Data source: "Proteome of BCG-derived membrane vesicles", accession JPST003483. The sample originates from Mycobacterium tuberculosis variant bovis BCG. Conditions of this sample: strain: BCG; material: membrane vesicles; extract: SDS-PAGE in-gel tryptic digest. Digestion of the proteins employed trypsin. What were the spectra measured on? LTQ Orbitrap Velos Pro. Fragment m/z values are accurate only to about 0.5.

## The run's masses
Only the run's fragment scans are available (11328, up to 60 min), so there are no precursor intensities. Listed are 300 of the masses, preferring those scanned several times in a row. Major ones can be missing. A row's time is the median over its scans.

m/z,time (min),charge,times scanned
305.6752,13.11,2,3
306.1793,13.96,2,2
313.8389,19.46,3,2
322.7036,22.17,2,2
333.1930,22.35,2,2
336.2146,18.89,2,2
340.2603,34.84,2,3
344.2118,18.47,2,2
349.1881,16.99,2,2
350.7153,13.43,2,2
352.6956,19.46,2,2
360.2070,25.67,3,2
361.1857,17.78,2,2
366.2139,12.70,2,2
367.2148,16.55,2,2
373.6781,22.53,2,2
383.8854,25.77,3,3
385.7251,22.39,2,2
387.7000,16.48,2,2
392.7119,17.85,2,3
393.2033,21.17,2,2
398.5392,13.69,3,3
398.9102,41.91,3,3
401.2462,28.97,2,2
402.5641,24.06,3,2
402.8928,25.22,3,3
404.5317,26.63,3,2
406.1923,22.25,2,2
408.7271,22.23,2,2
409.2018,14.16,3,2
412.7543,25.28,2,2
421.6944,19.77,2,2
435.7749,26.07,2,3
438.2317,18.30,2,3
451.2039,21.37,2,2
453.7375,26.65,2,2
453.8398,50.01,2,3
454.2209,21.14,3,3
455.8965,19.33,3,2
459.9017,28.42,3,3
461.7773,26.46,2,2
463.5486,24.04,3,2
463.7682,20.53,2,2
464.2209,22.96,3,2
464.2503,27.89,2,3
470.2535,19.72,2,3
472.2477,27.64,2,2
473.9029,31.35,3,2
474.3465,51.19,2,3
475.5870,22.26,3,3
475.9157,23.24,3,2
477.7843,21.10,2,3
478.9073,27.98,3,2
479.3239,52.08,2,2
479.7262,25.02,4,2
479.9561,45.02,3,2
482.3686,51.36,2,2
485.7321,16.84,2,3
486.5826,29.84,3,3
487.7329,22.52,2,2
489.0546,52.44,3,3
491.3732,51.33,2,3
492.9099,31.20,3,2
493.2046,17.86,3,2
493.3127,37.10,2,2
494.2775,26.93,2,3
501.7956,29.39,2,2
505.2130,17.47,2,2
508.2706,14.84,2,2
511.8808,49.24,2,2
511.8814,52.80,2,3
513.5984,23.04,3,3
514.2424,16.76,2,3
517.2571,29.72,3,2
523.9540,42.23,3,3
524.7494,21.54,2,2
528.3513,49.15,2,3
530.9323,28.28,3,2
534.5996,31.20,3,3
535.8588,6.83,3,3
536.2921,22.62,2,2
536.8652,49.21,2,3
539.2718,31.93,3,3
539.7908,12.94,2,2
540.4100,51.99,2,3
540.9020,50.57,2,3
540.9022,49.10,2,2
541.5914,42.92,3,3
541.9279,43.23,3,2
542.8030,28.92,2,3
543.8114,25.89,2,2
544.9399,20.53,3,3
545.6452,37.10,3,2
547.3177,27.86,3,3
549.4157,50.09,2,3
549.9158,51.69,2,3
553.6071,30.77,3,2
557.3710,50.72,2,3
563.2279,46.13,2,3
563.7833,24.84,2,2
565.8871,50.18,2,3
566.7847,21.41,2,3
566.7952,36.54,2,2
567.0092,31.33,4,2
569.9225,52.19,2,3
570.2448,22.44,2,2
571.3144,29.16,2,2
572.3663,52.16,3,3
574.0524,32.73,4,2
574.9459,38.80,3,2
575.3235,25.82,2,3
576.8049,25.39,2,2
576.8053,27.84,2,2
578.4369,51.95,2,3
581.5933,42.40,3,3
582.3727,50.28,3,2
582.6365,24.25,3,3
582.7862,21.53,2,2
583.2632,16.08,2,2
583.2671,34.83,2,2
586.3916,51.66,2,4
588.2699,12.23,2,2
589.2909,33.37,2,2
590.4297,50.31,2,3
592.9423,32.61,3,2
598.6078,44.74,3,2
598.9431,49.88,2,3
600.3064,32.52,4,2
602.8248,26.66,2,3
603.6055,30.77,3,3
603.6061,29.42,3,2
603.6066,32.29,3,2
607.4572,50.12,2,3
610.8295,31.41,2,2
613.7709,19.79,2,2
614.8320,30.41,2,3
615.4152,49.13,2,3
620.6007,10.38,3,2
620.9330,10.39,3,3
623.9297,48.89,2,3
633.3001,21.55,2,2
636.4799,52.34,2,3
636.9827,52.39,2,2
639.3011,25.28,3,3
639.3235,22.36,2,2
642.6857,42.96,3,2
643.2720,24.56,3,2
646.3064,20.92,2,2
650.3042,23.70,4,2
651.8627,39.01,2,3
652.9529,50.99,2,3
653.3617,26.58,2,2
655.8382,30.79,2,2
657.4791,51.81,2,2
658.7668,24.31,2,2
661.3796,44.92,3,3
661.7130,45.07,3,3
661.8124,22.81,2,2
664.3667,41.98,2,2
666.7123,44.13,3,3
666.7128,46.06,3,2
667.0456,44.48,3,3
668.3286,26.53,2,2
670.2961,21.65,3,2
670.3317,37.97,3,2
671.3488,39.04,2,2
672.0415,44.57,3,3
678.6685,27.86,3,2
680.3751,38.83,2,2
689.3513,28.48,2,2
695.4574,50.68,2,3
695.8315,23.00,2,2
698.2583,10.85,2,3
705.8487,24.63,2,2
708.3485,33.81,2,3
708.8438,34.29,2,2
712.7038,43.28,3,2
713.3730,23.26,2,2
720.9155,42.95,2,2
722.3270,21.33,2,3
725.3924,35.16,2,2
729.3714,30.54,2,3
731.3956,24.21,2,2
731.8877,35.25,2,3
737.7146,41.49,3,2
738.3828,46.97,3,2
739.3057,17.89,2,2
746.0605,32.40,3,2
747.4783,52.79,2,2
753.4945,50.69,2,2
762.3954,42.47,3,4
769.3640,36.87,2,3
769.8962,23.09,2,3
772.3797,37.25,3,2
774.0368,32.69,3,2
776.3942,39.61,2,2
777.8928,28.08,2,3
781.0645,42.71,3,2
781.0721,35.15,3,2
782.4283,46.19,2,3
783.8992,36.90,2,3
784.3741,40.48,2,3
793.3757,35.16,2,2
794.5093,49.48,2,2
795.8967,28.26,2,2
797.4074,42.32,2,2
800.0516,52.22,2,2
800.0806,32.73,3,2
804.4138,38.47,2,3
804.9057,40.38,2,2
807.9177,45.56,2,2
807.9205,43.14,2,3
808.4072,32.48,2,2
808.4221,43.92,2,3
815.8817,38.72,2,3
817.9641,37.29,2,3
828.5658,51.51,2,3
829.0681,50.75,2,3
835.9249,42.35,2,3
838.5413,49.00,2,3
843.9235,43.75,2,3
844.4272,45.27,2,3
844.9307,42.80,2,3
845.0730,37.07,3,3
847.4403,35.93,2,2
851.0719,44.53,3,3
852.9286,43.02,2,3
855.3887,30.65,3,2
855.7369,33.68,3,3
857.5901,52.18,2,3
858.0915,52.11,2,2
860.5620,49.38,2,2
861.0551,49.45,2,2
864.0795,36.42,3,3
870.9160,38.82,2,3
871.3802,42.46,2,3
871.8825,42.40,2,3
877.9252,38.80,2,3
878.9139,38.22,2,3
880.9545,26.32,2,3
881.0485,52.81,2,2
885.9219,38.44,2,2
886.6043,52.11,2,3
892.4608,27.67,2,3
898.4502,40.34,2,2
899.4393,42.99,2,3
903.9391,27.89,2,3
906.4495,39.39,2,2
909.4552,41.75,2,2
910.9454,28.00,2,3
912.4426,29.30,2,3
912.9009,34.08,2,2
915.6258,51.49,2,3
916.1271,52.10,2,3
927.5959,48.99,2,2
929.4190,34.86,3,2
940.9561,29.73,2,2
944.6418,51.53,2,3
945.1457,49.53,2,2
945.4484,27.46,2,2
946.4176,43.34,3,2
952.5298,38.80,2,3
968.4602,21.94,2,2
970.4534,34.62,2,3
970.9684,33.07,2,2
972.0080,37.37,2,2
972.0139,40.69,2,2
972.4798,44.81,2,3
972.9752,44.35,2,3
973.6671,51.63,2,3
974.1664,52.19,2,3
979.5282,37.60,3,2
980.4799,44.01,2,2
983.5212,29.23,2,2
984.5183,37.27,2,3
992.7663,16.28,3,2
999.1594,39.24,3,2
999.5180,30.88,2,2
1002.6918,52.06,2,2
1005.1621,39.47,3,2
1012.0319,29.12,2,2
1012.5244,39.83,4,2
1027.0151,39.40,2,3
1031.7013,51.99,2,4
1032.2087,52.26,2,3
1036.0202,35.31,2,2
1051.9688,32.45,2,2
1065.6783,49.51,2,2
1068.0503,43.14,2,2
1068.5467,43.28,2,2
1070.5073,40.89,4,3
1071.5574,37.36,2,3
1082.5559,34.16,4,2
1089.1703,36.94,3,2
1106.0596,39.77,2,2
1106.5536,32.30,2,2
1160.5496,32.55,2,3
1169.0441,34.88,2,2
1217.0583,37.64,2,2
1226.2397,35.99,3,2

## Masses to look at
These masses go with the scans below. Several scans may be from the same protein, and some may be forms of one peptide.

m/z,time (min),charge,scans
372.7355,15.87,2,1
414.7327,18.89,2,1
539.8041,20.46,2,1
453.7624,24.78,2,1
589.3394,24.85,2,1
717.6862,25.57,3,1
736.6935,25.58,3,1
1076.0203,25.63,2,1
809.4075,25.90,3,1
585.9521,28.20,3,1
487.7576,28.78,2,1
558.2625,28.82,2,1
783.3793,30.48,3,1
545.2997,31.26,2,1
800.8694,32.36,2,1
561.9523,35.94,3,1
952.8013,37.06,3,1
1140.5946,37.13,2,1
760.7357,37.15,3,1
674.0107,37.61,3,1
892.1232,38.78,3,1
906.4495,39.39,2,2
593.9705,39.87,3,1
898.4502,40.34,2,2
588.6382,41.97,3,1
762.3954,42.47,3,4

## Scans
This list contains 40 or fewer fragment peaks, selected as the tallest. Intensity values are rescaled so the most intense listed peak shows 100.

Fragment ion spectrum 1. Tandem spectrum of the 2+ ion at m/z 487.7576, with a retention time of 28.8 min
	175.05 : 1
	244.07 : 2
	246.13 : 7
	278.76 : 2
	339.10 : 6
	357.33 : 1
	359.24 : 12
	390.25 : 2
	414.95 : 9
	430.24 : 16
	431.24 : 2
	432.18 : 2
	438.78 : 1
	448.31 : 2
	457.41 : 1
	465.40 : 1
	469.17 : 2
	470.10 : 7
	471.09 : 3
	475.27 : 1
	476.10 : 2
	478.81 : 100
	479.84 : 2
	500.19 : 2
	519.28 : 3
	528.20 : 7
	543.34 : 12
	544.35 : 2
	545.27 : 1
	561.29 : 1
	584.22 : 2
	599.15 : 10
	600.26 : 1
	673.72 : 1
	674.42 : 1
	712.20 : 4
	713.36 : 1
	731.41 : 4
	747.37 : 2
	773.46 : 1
Interpreted peaks: y2 +AR (246.13), y3 +L (359.24), y4 +A (430.24), y5 +L (543.34), y7 +GM (731.41), y8-H2O++ (414.95), b5-NH3 (528.20), b6-NH3 (599.15), b7-NH3 (712.20), precursor-H2O++ (478.81), y4 iso1 (431.24), y5 iso1 (544.35), b6-NH3 iso1 (600.26)
Best candidate: QDGMLALAR (prob. 0.99)

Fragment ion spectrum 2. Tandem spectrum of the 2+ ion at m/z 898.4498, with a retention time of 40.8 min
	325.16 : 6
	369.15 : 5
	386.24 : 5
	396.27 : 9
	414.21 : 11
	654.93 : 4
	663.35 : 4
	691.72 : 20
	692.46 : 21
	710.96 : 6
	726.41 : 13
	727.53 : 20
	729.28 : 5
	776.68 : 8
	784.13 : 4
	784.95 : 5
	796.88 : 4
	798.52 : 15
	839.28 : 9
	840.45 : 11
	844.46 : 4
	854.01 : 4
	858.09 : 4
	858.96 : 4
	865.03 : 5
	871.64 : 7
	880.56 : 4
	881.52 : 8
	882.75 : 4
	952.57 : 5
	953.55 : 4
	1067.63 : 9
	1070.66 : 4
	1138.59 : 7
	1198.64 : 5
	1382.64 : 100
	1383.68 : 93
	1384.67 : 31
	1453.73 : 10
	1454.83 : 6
Interpreted peaks: y5 (726.41), y6 +L (839.28), y7 +I (952.57), y8 +D (1067.63), y9 +A (1138.59), y11 +PF (1382.64), y11++ (691.72), y12 +A (1453.73), y12++ (727.53), y14++ +AA (798.52), b5 (414.21), b8 +PFA (729.28), b9 +D (844.46), b11 +IL (1070.66), b4-H2O (325.16), b5-H2O (396.27), a5 (386.24), y7 iso1 (953.55), y11 iso1 (1383.68), y12 iso1 (1454.83)
Best candidate: SLAAAPFADILWM[Dioxidation]ETK (prob. 0.55); else SLAAAPFADILW[Dioxidation]METK (prob. 0.30)
Same sequence; the site is what is uncertain.

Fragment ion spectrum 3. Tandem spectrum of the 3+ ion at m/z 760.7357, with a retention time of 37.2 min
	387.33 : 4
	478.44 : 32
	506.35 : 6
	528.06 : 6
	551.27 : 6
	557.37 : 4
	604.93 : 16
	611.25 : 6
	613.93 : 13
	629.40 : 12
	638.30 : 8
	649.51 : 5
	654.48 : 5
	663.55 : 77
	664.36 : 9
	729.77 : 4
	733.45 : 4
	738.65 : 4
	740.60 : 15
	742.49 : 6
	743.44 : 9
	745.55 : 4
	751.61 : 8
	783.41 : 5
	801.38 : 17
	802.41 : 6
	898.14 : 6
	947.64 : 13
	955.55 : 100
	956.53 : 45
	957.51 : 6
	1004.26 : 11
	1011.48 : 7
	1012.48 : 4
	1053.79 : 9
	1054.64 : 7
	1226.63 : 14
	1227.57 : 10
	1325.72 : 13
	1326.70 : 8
Interpreted peaks: y3 +LVR (387.33), y5 +AV (557.37), y7 +DA (743.44), y9 +PD (955.55), y9++ (478.44), y14++ (740.60), b6 (551.27), b7 +S (638.30), b8 +Y (801.38), b10 +PL (1011.48), b12 +SQ (1226.63), b12++ (613.93), b13 +V (1325.72), b13++ (663.55), b18++ (898.14), b19++ +V (947.64), b20++ +L (1004.26), b21++ +V (1053.79), b8-H2O (783.41), b12-H2O++ (604.93), b13-H2O++ (654.48), b8 iso1 (802.41), y9 iso1 (956.53), b10 iso1 (1012.48), b12 iso1 (1227.57), b13 iso1 (1326.70)
Best candidate: PGPDLASYPLSQVPDDAAVLVR (prob. 0.99)

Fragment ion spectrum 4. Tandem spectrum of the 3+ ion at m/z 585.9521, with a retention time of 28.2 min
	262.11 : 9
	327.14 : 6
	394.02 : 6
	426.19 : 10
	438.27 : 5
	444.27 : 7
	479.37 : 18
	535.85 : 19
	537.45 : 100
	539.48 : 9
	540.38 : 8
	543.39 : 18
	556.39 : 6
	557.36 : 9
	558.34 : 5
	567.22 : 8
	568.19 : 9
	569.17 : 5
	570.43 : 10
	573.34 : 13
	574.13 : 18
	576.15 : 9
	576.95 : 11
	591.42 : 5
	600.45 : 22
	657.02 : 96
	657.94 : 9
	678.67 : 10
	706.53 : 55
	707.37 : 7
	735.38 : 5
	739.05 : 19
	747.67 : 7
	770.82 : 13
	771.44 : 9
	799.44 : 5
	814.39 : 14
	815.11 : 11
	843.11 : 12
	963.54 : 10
Interpreted peaks: y2 +DK (262.11), y9++ (479.37), y10++ +L (535.85), y11++ +E (600.45), y12++ +L (657.02), y12+++ (438.27), y13++ +V (706.53), y14++ +E (770.82), y15++ +S (814.39), y15+++ (543.39), y16++ +G (843.11), b5 (444.27), b6 +L (557.36), b8 +EL (799.44), y5-NH3 (576.15), y11-H2O++ (591.42), b4-H2O (327.14), b5-H2O (426.19), b12-H2O++ (573.34), b15-H2O++ (739.05), y15-H2O+++ or b16+++ (537.45)
Best candidate: AGSEVLELGIHGESDDK (prob. 0.99)

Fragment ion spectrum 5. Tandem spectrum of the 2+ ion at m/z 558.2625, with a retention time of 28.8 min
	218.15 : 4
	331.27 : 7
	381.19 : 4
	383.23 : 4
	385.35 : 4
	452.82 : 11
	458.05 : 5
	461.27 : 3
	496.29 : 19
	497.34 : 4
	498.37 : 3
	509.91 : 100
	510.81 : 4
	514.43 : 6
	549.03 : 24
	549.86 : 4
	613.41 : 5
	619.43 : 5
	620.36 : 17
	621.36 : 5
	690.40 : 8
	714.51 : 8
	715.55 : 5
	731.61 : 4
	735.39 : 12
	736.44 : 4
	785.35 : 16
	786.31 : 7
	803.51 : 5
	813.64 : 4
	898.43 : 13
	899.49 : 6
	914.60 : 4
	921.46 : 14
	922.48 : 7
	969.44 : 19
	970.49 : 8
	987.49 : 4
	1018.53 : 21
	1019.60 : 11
Interpreted peaks: y2 +AK (218.15), y3 +L (331.27), y5 +C[Carbamidomethyl]E (620.36), y6 +D (735.39), y7 +W (921.46), y7++ (461.27), y8 +P (1018.53), y8++ (509.91), b3 +PPW (381.19), b4 +D (496.29), b6 +C[Carbamidomethyl]E (785.35), b7 +L (898.43), b8 +A (969.44), precursor-H2O++ (549.03), b4 iso1 (497.34), y5 iso1 (621.36), y6 iso1 (736.44), b6 iso1 (786.31), b7 iso1 (899.49), y7 iso1 (922.48), b8 iso1 (970.49), y8 iso1 (1019.60)
Best candidate: PPWDC[Carbamidomethyl]ELAK (prob. 0.99)

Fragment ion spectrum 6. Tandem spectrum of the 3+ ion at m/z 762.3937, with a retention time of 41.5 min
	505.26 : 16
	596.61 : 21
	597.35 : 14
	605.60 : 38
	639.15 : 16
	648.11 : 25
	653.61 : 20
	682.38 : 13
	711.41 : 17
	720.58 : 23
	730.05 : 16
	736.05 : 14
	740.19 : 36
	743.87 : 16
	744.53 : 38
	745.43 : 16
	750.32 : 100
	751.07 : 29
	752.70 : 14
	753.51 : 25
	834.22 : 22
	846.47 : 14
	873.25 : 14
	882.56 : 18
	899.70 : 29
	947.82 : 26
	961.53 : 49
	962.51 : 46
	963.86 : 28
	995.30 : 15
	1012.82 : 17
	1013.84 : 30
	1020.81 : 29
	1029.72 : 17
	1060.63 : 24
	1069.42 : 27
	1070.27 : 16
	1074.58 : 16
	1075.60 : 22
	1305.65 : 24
Interpreted peaks: no assignments
Best candidate: none found

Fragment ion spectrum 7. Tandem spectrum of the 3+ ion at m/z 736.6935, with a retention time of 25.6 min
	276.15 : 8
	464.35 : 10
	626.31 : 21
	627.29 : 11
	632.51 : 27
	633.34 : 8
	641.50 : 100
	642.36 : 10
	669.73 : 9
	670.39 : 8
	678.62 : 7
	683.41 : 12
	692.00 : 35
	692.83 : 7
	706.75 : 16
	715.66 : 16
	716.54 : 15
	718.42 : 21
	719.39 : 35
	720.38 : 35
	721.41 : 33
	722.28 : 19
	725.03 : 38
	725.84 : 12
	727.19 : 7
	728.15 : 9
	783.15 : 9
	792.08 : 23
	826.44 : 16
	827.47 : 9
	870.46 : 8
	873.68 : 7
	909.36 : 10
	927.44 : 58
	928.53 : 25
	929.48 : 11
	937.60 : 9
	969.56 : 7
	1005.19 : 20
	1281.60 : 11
Interpreted peaks: y5 (626.31), y11 (1281.60), y11++ (641.50), y12++ +T (692.00), y16++ (969.56), y17++ +A (1005.19), b6 (727.19), b7 +V (826.44), b8 +T (927.44), b8++ (464.35), b12++ (678.62), b14++ +NL (792.08), b15++ +Y (873.68), b16++ +Q (937.60), y11-H2O++ (632.51), b8-H2O (909.36), b14-H2O++ (783.15), y5 iso1 (627.29), b7 iso1 (827.47), b8 iso1 (928.53)
Best candidate: AQAVH[Carbamidomethyl]YVTPTDDNLYQTSK (prob. 0.65)

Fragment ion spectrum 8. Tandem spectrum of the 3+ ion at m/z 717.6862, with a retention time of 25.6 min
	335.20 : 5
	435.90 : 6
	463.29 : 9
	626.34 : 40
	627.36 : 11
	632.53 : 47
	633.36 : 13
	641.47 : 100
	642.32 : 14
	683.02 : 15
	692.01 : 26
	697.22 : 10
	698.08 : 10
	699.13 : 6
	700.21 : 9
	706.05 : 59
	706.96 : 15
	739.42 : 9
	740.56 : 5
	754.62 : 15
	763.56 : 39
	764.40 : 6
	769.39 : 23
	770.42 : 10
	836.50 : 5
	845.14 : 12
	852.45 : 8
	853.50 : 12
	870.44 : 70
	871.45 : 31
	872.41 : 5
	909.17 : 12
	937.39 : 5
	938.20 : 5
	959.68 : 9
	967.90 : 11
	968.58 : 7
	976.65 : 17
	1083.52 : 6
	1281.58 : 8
Interpreted peaks: y3 +TSK (335.20), y4 +Q (463.29), y5 +Y (626.34), y6 +L (739.42), y7 +N (853.50), y8 +D (968.58), y9 +D (1083.52), y11 +PT (1281.58), y11++ (641.47), y12++ +T (692.01), y17++ (976.65), b7 (769.39), b8 +T (870.44), b8++ (435.90), b14++ (763.56), b15++ +Y (845.14), b16++ +Q (909.17), b17++ +T (959.68), y11-H2O++ (632.53), y12-H2O++ (683.02), b8-H2O (852.45), b13-H2O++ (698.08), b14-H2O++ (754.62), y5 iso1 (627.36), y6 iso1 (740.56), b7 iso1 (770.42), b8 iso1 (871.45)
Best candidate: AQAVHYVTPTDDNLYQTSK (prob. 0.99)

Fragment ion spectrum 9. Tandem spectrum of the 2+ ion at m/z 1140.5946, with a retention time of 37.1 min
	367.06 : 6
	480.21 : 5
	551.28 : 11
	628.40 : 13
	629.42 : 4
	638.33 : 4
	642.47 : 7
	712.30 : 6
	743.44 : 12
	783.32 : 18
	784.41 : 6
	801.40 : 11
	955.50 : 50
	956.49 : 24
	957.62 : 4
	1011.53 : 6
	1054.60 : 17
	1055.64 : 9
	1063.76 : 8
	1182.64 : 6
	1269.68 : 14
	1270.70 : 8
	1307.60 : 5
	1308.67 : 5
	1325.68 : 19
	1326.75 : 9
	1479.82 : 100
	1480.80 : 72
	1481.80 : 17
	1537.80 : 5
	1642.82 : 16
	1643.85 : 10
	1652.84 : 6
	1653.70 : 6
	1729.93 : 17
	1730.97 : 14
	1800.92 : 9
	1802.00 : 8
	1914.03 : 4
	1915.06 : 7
The same neutral mass as scan 3, in a different charge state and at about the same time. Shared peaks include scan 3's b6, b7, b8, b10, b13, y7 and y9.
Interpreted peaks: y6 (628.40), y7 +D (743.44), y9 +PD (955.50), y10 +V (1054.60), y11 +Q (1182.64), y12 +S (1269.68), y14 +PL (1479.82), y15 +Y (1642.82), y16 +S (1729.93), y17 +A (1800.92), y18 +L (1914.03), y20++ +PD (1063.76), b4 (367.06), b5 +L (480.21), b6 +A (551.28), b7 +S (638.33), b8 +Y (801.40), b10 +PL (1011.53), b13 +SQV (1325.68), b15 +PD (1537.80), b16 +D (1652.84), b8-H2O (783.32), b13-H2O (1307.60), y6 iso1 (629.42), b8-H2O iso1 (784.41), y9 iso1 (956.49), y10 iso1 (1055.64), y12 iso1 (1270.70), b13 iso1 (1326.75), y14 iso1 (1480.80), y15 iso1 (1643.85), b16 iso1 (1653.70), y16 iso1 (1730.97), y17 iso1 (1802.00)
Best candidate: PGPDLASYPLSQVPDDAAVLVR (prob. 0.99)

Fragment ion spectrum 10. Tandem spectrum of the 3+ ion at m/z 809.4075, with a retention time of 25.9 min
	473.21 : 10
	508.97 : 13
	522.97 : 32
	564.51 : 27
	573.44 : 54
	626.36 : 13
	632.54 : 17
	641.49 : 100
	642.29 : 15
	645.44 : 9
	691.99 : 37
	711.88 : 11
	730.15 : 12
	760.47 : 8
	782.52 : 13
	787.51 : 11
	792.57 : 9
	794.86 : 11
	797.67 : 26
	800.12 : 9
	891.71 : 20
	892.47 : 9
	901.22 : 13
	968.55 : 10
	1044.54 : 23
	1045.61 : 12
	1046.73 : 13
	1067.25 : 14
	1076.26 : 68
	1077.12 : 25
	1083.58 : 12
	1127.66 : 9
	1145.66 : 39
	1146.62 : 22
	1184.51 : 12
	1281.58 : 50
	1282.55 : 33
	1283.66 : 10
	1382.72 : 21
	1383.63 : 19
Against scan 8, this peptide measures about 275.16 Da heavier. Recurring here: that scan's y5, y8, y9, y11, y11++ and y12++. Shifted by that mass, divided by the ion's charge: scan 8's b7 to 1044.54 (b9 here), b8 to 1145.66 (b10 here), b8++ to 573.44 (b10++ here), b14++ to 901.22 (b16++ here), b16++ to 1046.73 (b18++ here).
Interpreted peaks: y5 (626.36), y8 +DNL (968.55), y9 +D (1083.58), y10 +T (1184.51), y11 +P (1281.58), y11++ (641.49), y12 +T (1382.72), y12++ (691.99), y15++ +HYV (891.71), y19++ (1076.26), b6 (645.44), b7 +H (782.52), b8++ +Y (473.21), b9 +V (1044.54), b9++ (522.97), b10 +T (1145.66), b10++ (573.44), b13++ +PTD (730.15), b14++ +D (787.51), b16++ +NL (901.22), b18++ +YQ (1046.73), y11-H2O++ (632.54), y19-H2O++ (1067.25), b10-H2O (1127.66), b10-H2O++ (564.51), b9 iso1 (1045.61), b10 iso1 (1146.62), y11 iso1 (1282.55), y12 iso1 (1383.63)
Best candidate: FKAQAVHYVTPTDDNLYQTSK (prob. 0.99)

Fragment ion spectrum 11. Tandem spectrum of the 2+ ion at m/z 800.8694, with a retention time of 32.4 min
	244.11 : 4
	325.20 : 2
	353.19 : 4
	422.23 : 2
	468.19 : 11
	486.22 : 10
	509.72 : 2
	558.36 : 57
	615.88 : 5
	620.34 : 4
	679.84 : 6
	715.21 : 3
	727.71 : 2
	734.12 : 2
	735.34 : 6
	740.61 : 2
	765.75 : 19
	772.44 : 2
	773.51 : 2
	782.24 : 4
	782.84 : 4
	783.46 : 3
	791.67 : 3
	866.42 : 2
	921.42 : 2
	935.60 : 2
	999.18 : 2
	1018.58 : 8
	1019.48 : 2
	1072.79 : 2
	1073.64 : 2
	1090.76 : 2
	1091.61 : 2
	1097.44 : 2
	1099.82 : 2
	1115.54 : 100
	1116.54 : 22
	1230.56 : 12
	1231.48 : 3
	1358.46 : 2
Compared with scan 5, the neutral mass is about 485.21 Da heavier. Recurring here: that scan's y5, y6, y7 and y8. Moved by the same mass: that scan's b3 to 866.42 (b8 here).
Interpreted peaks: y5 (620.34), y6 +D (735.34), y7 +W (921.42), y8 +P (1018.58), y9 +P (1115.54), y9++ (558.36), y10 +D (1230.56), y10++ (615.88), y12++ +GA (679.84), b5 (486.22), b8 +PPW (866.42), y9-H2O (1097.44), b4-H2O (353.19), b5-H2O (468.19), y8 iso1 (1019.48), y9 iso1 (1116.54), y10 iso1 (1231.48)
Best candidate: ELGADPPWDC[Carbamidomethyl]ELAK (prob. 0.99)

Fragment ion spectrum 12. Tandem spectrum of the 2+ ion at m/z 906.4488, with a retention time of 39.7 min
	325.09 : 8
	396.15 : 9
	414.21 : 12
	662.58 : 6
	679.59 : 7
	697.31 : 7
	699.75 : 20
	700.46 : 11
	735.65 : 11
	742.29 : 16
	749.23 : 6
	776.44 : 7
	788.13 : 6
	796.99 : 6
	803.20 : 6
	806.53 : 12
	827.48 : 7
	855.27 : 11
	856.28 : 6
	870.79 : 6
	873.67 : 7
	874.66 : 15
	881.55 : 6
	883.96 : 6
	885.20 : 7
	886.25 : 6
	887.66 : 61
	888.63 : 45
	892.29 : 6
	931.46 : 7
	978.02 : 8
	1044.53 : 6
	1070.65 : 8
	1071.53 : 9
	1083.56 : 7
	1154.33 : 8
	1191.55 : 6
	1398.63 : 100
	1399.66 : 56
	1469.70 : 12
Interpreted peaks: y5 (742.29), y6 +L (855.27), y8 +DI (1083.56), y9 +A (1154.33), y11 +PF (1398.63), y11++ (699.75), y12 +A (1469.70), y12++ (735.65), y14++ +AA (806.53), b5 (414.21), b11 (1070.65), b4-H2O (325.09), b5-H2O (396.15), y6 iso1 (856.28), y11 iso1 (1399.66)
Best candidate: SLAAAPFADILW[Dioxidation]M[Oxidation]ETK (prob. 0.40)

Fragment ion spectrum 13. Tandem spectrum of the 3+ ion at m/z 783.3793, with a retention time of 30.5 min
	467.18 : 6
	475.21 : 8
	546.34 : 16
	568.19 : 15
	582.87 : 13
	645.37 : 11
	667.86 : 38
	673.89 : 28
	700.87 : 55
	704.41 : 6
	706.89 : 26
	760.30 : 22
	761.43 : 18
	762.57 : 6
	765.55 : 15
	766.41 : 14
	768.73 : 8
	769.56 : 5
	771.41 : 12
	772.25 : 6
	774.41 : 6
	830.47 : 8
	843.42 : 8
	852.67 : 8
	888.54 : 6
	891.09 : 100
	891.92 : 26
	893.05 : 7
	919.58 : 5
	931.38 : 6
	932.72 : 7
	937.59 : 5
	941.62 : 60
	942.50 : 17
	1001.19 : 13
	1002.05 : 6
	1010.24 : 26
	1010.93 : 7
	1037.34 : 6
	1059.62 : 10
Interpreted peaks: y4 (475.21), y5 +A (546.34), y6 +V (645.37), y7 +D (760.30), y8 +K (888.54), y10++ +FE (582.87), y12++ +QD (704.41), y13++ +E (768.73), y15++ +PF (891.09), y16++ +T (941.62), y17++ +H (1010.24), y17+++ (673.89), y18++ +V (1059.62), y18+++ (706.89), b4 (467.18), b5 +T (568.19), b14++ (852.67), b16++ +VA (937.59), y17-H2O++ (1001.19), y17-H2O+++ (667.86), y18-H2O+++ (700.87), b14-H2O++ (843.42)
Best candidate: TEVHTPFEQDFEKDVAATQR (prob. 0.99)

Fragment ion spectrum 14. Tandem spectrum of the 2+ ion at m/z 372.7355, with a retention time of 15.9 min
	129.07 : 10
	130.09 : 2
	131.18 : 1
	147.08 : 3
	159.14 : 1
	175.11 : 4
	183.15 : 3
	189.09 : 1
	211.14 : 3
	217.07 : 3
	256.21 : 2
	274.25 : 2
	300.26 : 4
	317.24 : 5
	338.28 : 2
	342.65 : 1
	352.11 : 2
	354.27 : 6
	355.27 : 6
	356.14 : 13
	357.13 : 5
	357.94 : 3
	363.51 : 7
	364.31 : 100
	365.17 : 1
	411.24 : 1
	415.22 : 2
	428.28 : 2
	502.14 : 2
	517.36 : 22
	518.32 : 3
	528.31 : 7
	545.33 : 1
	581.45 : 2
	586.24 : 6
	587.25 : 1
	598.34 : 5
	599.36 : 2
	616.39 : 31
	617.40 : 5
Interpreted peaks: y1 +K (147.08), y3 +GL (317.24), y5 +AE (517.36), y6 +V (616.39), y1-H2O (129.07), y3-NH3 (300.26), b2-NH3 (211.14), y5 iso1 (518.32), y6 iso1 (617.40)
Best candidate: KVAEGLK (prob. 0.98)

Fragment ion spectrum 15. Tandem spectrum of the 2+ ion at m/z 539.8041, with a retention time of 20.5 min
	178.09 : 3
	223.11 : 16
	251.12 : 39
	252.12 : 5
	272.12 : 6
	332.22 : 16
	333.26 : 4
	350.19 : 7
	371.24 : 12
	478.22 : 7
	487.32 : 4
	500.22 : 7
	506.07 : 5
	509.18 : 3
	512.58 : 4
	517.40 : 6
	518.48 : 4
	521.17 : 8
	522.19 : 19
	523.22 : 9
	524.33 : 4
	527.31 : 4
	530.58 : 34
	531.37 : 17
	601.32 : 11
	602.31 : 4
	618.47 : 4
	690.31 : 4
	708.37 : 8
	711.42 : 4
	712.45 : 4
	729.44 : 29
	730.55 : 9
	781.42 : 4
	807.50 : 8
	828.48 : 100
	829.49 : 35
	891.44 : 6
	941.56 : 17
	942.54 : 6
Interpreted peaks: y2 +PR (272.12), y3 +V (371.24), y4 +E (500.22), y5 +T (601.32), y6 +Q (729.44), y7 +V (828.48), y8 +L (941.56), b2 +HL (251.12), b3 +V (350.19), b4 +Q (478.22), b6 +TE (708.37), b7 +V (807.50), y6-H2O (711.42), y6-NH3 (712.45), b3-H2O (332.22), b6-H2O (690.31), a2 (223.11), precursor-H2O++ (530.58), y5 iso1 (602.31), y6 iso1 (730.55), y7 iso1 (829.49), y8 iso1 (942.54)
Best candidate: HLVQTEVPR (prob. 0.99)

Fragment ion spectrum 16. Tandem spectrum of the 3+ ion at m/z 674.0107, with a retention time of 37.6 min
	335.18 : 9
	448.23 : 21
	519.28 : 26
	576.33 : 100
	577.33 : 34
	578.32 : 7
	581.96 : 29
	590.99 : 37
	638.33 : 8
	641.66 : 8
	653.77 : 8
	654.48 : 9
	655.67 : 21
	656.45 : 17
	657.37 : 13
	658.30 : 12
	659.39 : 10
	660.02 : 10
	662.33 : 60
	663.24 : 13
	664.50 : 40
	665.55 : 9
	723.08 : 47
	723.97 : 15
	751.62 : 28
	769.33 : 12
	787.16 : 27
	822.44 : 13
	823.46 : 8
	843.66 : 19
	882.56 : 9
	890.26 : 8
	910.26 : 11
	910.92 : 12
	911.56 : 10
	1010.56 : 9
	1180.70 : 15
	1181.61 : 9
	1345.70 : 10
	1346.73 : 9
Interpreted peaks: y2 +C[Carbamidomethyl]R (335.18), y3 +I (448.23), y4 +A (519.28), y5 +G (576.33), y7 +FV (822.44), y17++ (910.92), b7 (654.48), b8 +D (769.33), b9 +I (882.56), b13 (1345.70), b14++ +V (723.08), b15++ +G (751.62), b16++ +A (787.16), b17++ +I (843.66), b12-H2O++ (590.99), b13-H2O++ (664.50), b10 or y9 (1010.56), y5 iso1 (577.33), y7 iso1 (823.46), b13 iso1 (1346.73)
Best candidate: TVGADPLDIQSTFVGAIC[Carbamidomethyl]R (prob. 0.99)

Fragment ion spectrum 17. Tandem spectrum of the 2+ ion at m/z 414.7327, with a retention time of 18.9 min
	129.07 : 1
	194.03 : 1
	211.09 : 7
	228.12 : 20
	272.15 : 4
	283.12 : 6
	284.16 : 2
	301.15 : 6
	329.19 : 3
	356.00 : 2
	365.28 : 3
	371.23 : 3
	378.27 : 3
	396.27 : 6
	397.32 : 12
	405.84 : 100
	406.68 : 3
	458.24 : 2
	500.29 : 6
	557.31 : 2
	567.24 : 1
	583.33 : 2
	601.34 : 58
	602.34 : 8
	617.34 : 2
Against scan 15, this peptide measures about 250.14 Da lighter. Shared peaks include scan 15's y2, y3, y4 and y5. Moved by the same mass: that scan's b4 to 228.12 (b2 here), b6 to 458.24 (b4 here), b7 to 557.31 (b5 here).
Interpreted peaks: y2 +PR (272.15), y3 +V (371.23), y4 +E (500.29), y5 +T (601.34), y6++ +Q (365.28), b2 +VQ (228.12), b3 +T (329.19), b4 +E (458.24), b5 +V (557.31), y5-H2O (583.33), b2-NH3 (211.09), precursor-H2O++ (405.84), y5 iso1 (602.34)
Best candidate: VQTEVPR (prob. 0.99)

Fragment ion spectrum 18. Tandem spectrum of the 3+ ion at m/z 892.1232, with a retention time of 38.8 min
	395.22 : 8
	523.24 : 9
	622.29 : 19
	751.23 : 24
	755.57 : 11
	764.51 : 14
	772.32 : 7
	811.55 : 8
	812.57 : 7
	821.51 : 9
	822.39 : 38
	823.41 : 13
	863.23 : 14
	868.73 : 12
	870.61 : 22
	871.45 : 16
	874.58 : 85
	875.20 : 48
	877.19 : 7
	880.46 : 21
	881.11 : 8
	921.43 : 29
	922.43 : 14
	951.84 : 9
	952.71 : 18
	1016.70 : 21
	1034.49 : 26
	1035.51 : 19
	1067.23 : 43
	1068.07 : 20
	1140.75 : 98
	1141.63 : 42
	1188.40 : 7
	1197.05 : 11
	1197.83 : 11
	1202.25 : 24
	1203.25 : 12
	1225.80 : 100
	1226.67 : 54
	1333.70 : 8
Interpreted peaks: y4 (523.24), y5 +V (622.29), y6 +E (751.23), y7 +A (822.39), y8 +V (921.43), y9 +I (1034.49), y12 +GEI (1333.70), y17++ (951.84), y18++ +E (1016.70), y19++ +T (1067.23), y20++ +F (1140.75), y21++ +I (1197.05), y22++ +G (1225.80), y23+++ +H (863.23), b4 (395.22), b7 +FTE (772.32), b14++ (764.51), b16++ +II (877.19), b22++ (1202.25), y7 iso1 (823.41), y8 iso1 (922.43), y9 iso1 (1035.51)
Best candidate: SHGIFTEVNQEVGEIIVAEVNHPR (prob. 0.99)

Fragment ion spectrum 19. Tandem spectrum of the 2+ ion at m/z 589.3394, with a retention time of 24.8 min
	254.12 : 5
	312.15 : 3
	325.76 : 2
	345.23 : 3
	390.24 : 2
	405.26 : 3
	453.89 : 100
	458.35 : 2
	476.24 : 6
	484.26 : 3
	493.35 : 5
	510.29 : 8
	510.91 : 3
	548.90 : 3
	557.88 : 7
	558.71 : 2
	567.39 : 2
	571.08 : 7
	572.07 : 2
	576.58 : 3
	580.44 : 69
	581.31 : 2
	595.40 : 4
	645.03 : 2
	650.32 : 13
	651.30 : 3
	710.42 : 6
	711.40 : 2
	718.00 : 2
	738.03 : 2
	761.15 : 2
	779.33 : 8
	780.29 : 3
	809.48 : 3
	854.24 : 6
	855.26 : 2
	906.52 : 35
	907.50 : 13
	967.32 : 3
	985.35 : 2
Interpreted peaks: y3 +VAR (345.23), y4 +I (458.35), y5 +H (595.40), y6 +D (710.42), y7 +V (809.48), y7++ (405.26), y8 +P (906.52), y8++ (453.89), y9++ +I (510.29), b3-H2O (254.12), precursor-H2O++ (580.44), y6 iso1 (711.40), y8 iso1 (907.50)
Best candidate: GTIPVDHIVAR (prob. 0.99)

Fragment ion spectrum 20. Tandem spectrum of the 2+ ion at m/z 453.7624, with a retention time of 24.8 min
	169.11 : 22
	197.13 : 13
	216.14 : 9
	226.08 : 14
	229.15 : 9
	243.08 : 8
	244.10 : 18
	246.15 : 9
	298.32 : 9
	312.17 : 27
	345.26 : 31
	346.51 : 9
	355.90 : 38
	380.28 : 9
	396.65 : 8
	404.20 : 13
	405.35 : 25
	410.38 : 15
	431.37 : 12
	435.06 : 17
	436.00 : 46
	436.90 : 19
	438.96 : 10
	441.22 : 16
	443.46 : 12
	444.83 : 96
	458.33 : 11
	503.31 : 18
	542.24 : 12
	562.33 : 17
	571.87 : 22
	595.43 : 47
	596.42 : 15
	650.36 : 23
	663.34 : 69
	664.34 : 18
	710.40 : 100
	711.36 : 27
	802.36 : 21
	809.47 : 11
Compared with scan 19, this peptide measures about 271.15 Da lighter. Recurring here: scan 19's y3, y4, y5, y6, y7 and y7++.
Interpreted peaks: y2 +AR (246.15), y3 +V (345.26), y4 +I (458.33), y5 +H (595.43), y5++ (298.32), y6 +D (710.40), y6++ (355.90), y7 +V (809.47), y7++ (405.35), b2 +PV (197.13), b3 +D (312.17), b5 +HI (562.33), y2-NH3 (229.15), a2 (169.11), precursor-H2O++ (444.83), y5 iso1 (596.42), y6 iso1 (711.36)
Best candidate: PVDHIVAR (prob. 0.99)

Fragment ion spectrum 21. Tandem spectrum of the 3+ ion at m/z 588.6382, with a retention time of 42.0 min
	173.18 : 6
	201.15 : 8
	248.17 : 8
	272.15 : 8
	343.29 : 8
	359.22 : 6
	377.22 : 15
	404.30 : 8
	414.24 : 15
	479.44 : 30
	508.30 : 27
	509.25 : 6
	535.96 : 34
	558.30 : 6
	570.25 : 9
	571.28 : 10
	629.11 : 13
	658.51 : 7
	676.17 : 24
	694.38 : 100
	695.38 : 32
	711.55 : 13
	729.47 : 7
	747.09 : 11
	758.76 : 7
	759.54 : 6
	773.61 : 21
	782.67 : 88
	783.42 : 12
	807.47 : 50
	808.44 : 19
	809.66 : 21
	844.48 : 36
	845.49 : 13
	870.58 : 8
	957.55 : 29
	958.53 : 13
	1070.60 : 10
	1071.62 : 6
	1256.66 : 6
Interpreted peaks: y2 +TK (248.17), y3 +E (377.22), y4 +M (508.30), y5 +W (694.38), y6 +L (807.47), y6++ (404.30), y11++ (676.17), y12++ +A (711.55), y13++ +A (747.09), y14++ +A (782.67), b2 +SL (201.15), b3 +A (272.15), b4 +A (343.29), b5 +A (414.24), b7 +PF (658.51), b8 +A (729.47), b9 +D (844.48), b10 +I (957.55), b10++ (479.44), b11 +L (1070.60), b11++ (535.96), b12 +W (1256.66), b12++ (629.11), b15++ +MET (809.66), y3-H2O (359.22), y14-H2O++ (773.61), a2 (173.18), y4 iso1 (509.25), y5 iso1 (695.38), y6 iso1 (808.44), b9 iso1 (845.49), b10 iso1 (958.53), b11 iso1 (1071.62)
Best candidate: SLAAAPFADILWMETK (prob. 0.99)

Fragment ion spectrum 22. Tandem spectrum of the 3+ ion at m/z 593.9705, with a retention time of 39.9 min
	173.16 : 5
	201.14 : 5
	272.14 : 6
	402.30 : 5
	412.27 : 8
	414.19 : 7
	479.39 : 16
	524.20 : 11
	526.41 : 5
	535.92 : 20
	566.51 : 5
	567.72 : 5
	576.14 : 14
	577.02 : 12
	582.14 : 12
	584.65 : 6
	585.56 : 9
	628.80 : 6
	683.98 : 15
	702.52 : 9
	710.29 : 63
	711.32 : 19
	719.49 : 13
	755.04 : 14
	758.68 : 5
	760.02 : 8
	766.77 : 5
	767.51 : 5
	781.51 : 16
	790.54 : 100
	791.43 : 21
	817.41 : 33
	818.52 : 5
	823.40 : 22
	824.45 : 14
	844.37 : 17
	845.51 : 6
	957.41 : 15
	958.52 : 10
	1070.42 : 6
Relative to scan 21, the neutral mass is about 16.00 Da heavier. The peaks in common include scan 21's b3, b5, b9, b10, b10++, b11, b11++ and b12++. Shifted by that mass, divided by the ion's charge: that scan's b15++ to 817.41, y4 to 524.20, y5 to 710.29, y6 to 823.40, y6++ to 412.27.
Interpreted peaks: y4 (524.20), y5 +W (710.29), y6 +L (823.40), y6++ (412.27), y8++ +DI (526.41), y11++ +PFA (683.98), y12++ +A (719.49), y13++ +A (755.04), y14++ +A (790.54), b2 +SL (201.14), b3 +A (272.14), b5 +AA (414.19), b9 (844.37), b10 +I (957.41), b10++ (479.39), b11 +L (1070.42), b11++ (535.92), b12++ +W (628.80), b13++ +M[Oxidation] (702.52), b14++ +E (766.77), b15++ +T (817.41), y14-H2O++ (781.51), a2 (173.16), y5 iso1 (711.32), y6 iso1 (824.45), b9 iso1 (845.51), b10 iso1 (958.52)
Best candidate: SLAAAPFADILWM[Oxidation]ETK (prob. 0.99)

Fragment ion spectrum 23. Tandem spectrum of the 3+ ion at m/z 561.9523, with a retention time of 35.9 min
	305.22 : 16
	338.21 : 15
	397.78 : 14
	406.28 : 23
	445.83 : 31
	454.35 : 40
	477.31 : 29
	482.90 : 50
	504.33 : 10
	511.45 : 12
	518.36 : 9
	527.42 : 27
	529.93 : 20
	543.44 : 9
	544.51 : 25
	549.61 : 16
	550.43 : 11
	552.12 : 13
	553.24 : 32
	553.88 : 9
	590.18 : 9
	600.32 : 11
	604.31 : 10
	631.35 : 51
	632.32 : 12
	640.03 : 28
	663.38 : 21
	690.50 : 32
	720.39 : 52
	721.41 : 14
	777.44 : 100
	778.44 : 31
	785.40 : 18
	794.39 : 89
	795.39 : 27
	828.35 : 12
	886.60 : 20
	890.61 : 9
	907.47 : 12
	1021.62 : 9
Interpreted peaks: y3 +SAK (305.22), y4 +T (406.28), y5 +A (477.31), y6 +W (663.38), y7 +G (720.39), y8 +G (777.44), y9 +L (890.61), y9++ (445.83), y10++ +Y (527.42), b6 (631.35), b7 +Y (794.39), b8 +L (907.47), b8++ (454.35), b9++ +G (482.90), b10 +G (1021.62), b10++ (511.45), b11++ +W (604.31), b12++ +A (640.03), b13++ +T (690.50), b5 or y10-H2O++ (518.36), b6 iso1 (632.32), y7 iso1 (721.41), y8 iso1 (778.44), b7 iso1 (795.39)
Best candidate: M[Oxidation]GIEAIYLGGWATSAK (prob. 0.99)

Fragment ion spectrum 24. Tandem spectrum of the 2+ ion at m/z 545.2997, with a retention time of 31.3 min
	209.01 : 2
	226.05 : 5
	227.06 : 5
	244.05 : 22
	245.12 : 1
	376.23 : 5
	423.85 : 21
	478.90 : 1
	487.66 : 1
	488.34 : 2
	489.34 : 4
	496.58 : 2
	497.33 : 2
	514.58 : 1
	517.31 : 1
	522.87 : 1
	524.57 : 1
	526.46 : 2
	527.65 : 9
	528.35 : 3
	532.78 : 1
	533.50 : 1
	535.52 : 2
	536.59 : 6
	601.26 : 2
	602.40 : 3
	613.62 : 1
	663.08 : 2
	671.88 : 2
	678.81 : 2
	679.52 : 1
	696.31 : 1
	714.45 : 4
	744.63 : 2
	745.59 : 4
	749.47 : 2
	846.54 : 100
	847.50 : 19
Interpreted peaks: y4 (376.23), y5 +L (489.34), y6 +L (602.40), y7 +F (749.47), y8 +P (846.54), y8++ (423.85), b2 +DQ (244.05), b5 +PFL (601.26), b6 +L (714.45), b2-H2O (226.05), b2-NH3 (227.06), y8 iso1 (847.50)
Best candidate: DQPFLLGATK (prob. 0.99)

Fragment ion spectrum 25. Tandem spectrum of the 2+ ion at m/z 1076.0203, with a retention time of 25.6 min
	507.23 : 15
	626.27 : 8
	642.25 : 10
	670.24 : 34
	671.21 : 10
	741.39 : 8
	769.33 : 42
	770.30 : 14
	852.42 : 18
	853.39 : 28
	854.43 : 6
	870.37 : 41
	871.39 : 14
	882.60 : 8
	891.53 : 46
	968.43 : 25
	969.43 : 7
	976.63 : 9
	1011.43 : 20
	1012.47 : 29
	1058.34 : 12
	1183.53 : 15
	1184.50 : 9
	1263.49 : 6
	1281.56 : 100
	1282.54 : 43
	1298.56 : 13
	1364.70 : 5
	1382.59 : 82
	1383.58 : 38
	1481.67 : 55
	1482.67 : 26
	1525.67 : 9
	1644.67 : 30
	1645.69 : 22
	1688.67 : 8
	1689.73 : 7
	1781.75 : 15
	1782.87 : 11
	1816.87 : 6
Same neutral mass as scan 8, at another charge and at about the same time. The peaks in common include scan 8's b7, b8, y5, y8, y11 and y17++.
Interpreted peaks: y5 (626.27), y8 +DNL (968.43), y10 +TD (1184.50), y11 +P (1281.56), y12 +T (1382.59), y13 +V (1481.67), y14 +Y (1644.67), y15 +H (1781.75), y15++ (891.53), y17++ +AV (976.63), b5 (507.23), b6 +Y (670.24), b7 +V (769.33), b8 +T (870.37), b11 +PTD (1183.53), b12 +D (1298.56), b14 +NL (1525.67), b15 +Y (1688.67), b16 +Q (1816.87), y11-H2O (1263.49), y12-H2O (1364.70), y15-H2O++ (882.60), b8-H2O (852.42), a6 (642.25), a7 or y13++ (741.39), y7 or b8-NH3 (853.39), b6 iso1 (671.21), b7 iso1 (770.30), b8 iso1 (871.39), y8 iso1 (969.43), y11 iso1 (1282.54), y12 iso1 (1383.58), y13 iso1 (1482.67), y14 iso1 (1645.69), b15 iso1 (1689.73), y15 iso1 (1782.87)
Best candidate: AQAVHYVTPTDDNLYQTSK (prob. 0.99)

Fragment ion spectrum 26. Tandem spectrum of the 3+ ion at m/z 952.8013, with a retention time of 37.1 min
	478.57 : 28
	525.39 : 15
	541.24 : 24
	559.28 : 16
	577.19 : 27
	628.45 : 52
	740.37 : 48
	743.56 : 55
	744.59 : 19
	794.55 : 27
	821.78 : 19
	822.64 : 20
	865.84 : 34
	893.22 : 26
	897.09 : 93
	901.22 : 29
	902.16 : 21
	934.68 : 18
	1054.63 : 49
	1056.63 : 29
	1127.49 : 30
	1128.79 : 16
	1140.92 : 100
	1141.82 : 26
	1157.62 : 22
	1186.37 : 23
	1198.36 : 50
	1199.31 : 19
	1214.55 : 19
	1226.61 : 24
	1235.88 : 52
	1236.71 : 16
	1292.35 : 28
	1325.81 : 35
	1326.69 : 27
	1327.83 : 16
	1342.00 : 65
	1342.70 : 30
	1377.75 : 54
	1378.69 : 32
Compared with scan 3, the neutral mass is about 576.20 Da heavier. Shared peaks include scan 3's y7, y9++ and y14++. Moved by the same mass, divided by the ion's charge: that scan's b6 to 1127.49 (b12 here), b7 to 1214.55 (b13 here), b8 to 1377.75 (b14 here), b18++ to 1186.37 (b24++ here), b19++ to 1235.88 (b25++ here).
Interpreted peaks: y6 (628.45), y7 +D (743.56), y9++ +PD (478.57), y10 +V (1054.63), y14++ (740.37), y15++ +Y (821.78), y16++ +S (865.84), y17++ +A (901.22), y22++ (1140.92), y23++ +D (1198.36), b6 (577.19), b11 (1056.63), b12 +A (1127.49), b13 +S (1214.55), b14 +Y (1377.75), b16++ +PL (794.55), b24++ (1186.37), b25++ +V (1235.88), b26++ +L (1292.35), b27++ +V (1342.00), b6-H2O (559.28), b18-H2O++ (893.22), b25-H2O++ (1226.61), y7 iso1 (744.59), b14 iso1 (1378.69)
Best candidate: GSSTEDPGPDLASYPLSQVPDDAAVLVR (prob. 0.90)

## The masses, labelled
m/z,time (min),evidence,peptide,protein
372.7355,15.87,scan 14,KVAEGLK,lprC
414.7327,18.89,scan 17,VQTEVPR,icl2 (or a close relative)
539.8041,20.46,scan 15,HLVQTEVPR,icl2 (or a close relative)
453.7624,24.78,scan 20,PVDHIVAR,icl2 (or a close relative)
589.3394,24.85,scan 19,GTIPVDHIVAR,icl2 (or a close relative)
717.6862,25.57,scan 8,AQAVHYVTPTDDNLYQTSK,icl2 (or a close relative)
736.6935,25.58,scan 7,AQAVH[Carbamidomethyl]YVTPTDDNLYQTSK (uncertain),"icl2 (or a close relative), if the peptide is right"
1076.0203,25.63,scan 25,AQAVHYVTPTDDNLYQTSK,icl2 (or a close relative)
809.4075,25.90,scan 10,FKAQAVHYVTPTDDNLYQTSK,icl2 (or a close relative)
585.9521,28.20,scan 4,AGSEVLELGIHGESDDK,icl2 (or a close relative)
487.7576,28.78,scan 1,QDGMLALAR,icl2 (or a close relative)
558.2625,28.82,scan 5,PPWDC[Carbamidomethyl]ELAK,icl2 (or a close relative)
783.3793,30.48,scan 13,TEVHTPFEQDFEKDVAATQR,icl2 (or a close relative)
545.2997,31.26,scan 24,DQPFLLGATK,icl2 (or a close relative)
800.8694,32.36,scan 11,ELGADPPWDC[Carbamidomethyl]ELAK,icl2 (or a close relative)
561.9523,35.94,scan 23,M[Oxidation]GIEAIYLGGWATSAK,icl2 (or a close relative)
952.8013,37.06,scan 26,GSSTEDPGPDLASYPLSQVPDDAAVLVR,icl2 (or a close relative)
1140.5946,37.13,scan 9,PGPDLASYPLSQVPDDAAVLVR,icl2 (or a close relative)
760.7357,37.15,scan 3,PGPDLASYPLSQVPDDAAVLVR,icl2 (or a close relative)
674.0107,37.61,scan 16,TVGADPLDIQSTFVGAIC[Carbamidomethyl]R,lprC
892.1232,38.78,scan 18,SHGIFTEVNQEVGEIIVAEVNHPR,icl2 (or a close relative)
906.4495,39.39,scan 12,SLAAAPFADILW[Dioxidation]M[Oxidation]ETK (only a guess),"icl2 (or a close relative), if the peptide is right"
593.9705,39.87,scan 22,SLAAAPFADILWM[Oxidation]ETK,icl2 (or a close relative)
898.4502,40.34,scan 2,SLAAAPFADILWM[Dioxidation]ETK (site uncertain),icl2 (or a close relative)
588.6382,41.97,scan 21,SLAAAPFADILWMETK,icl2 (or a close relative)
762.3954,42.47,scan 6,unknown,-

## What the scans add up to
- Scans 1, 2, 3, 4, 5, 8, 9, 10, 11, 13, 15, 17, 18, 19, 20, 21, 22, 23, 24, 25 and 26: 17 peptides of Isocitrate lyase 2 (icl2, Q8VJU4). These scans cover residues 8-27, 51-61, 98-141, 269-278, 414-427, 446-461, 542-550, 600-608, 637-653, 700-720 and 723-746 of its 766 residues. Each could also come from a close relative. Scans 7 and 12 may belong here too.
- Scans 14 and 16: 2 peptides of Possible lipoprotein LprC (lprC, O86337). These scans cover residues 65-83 and 110-116 of its 180 residues.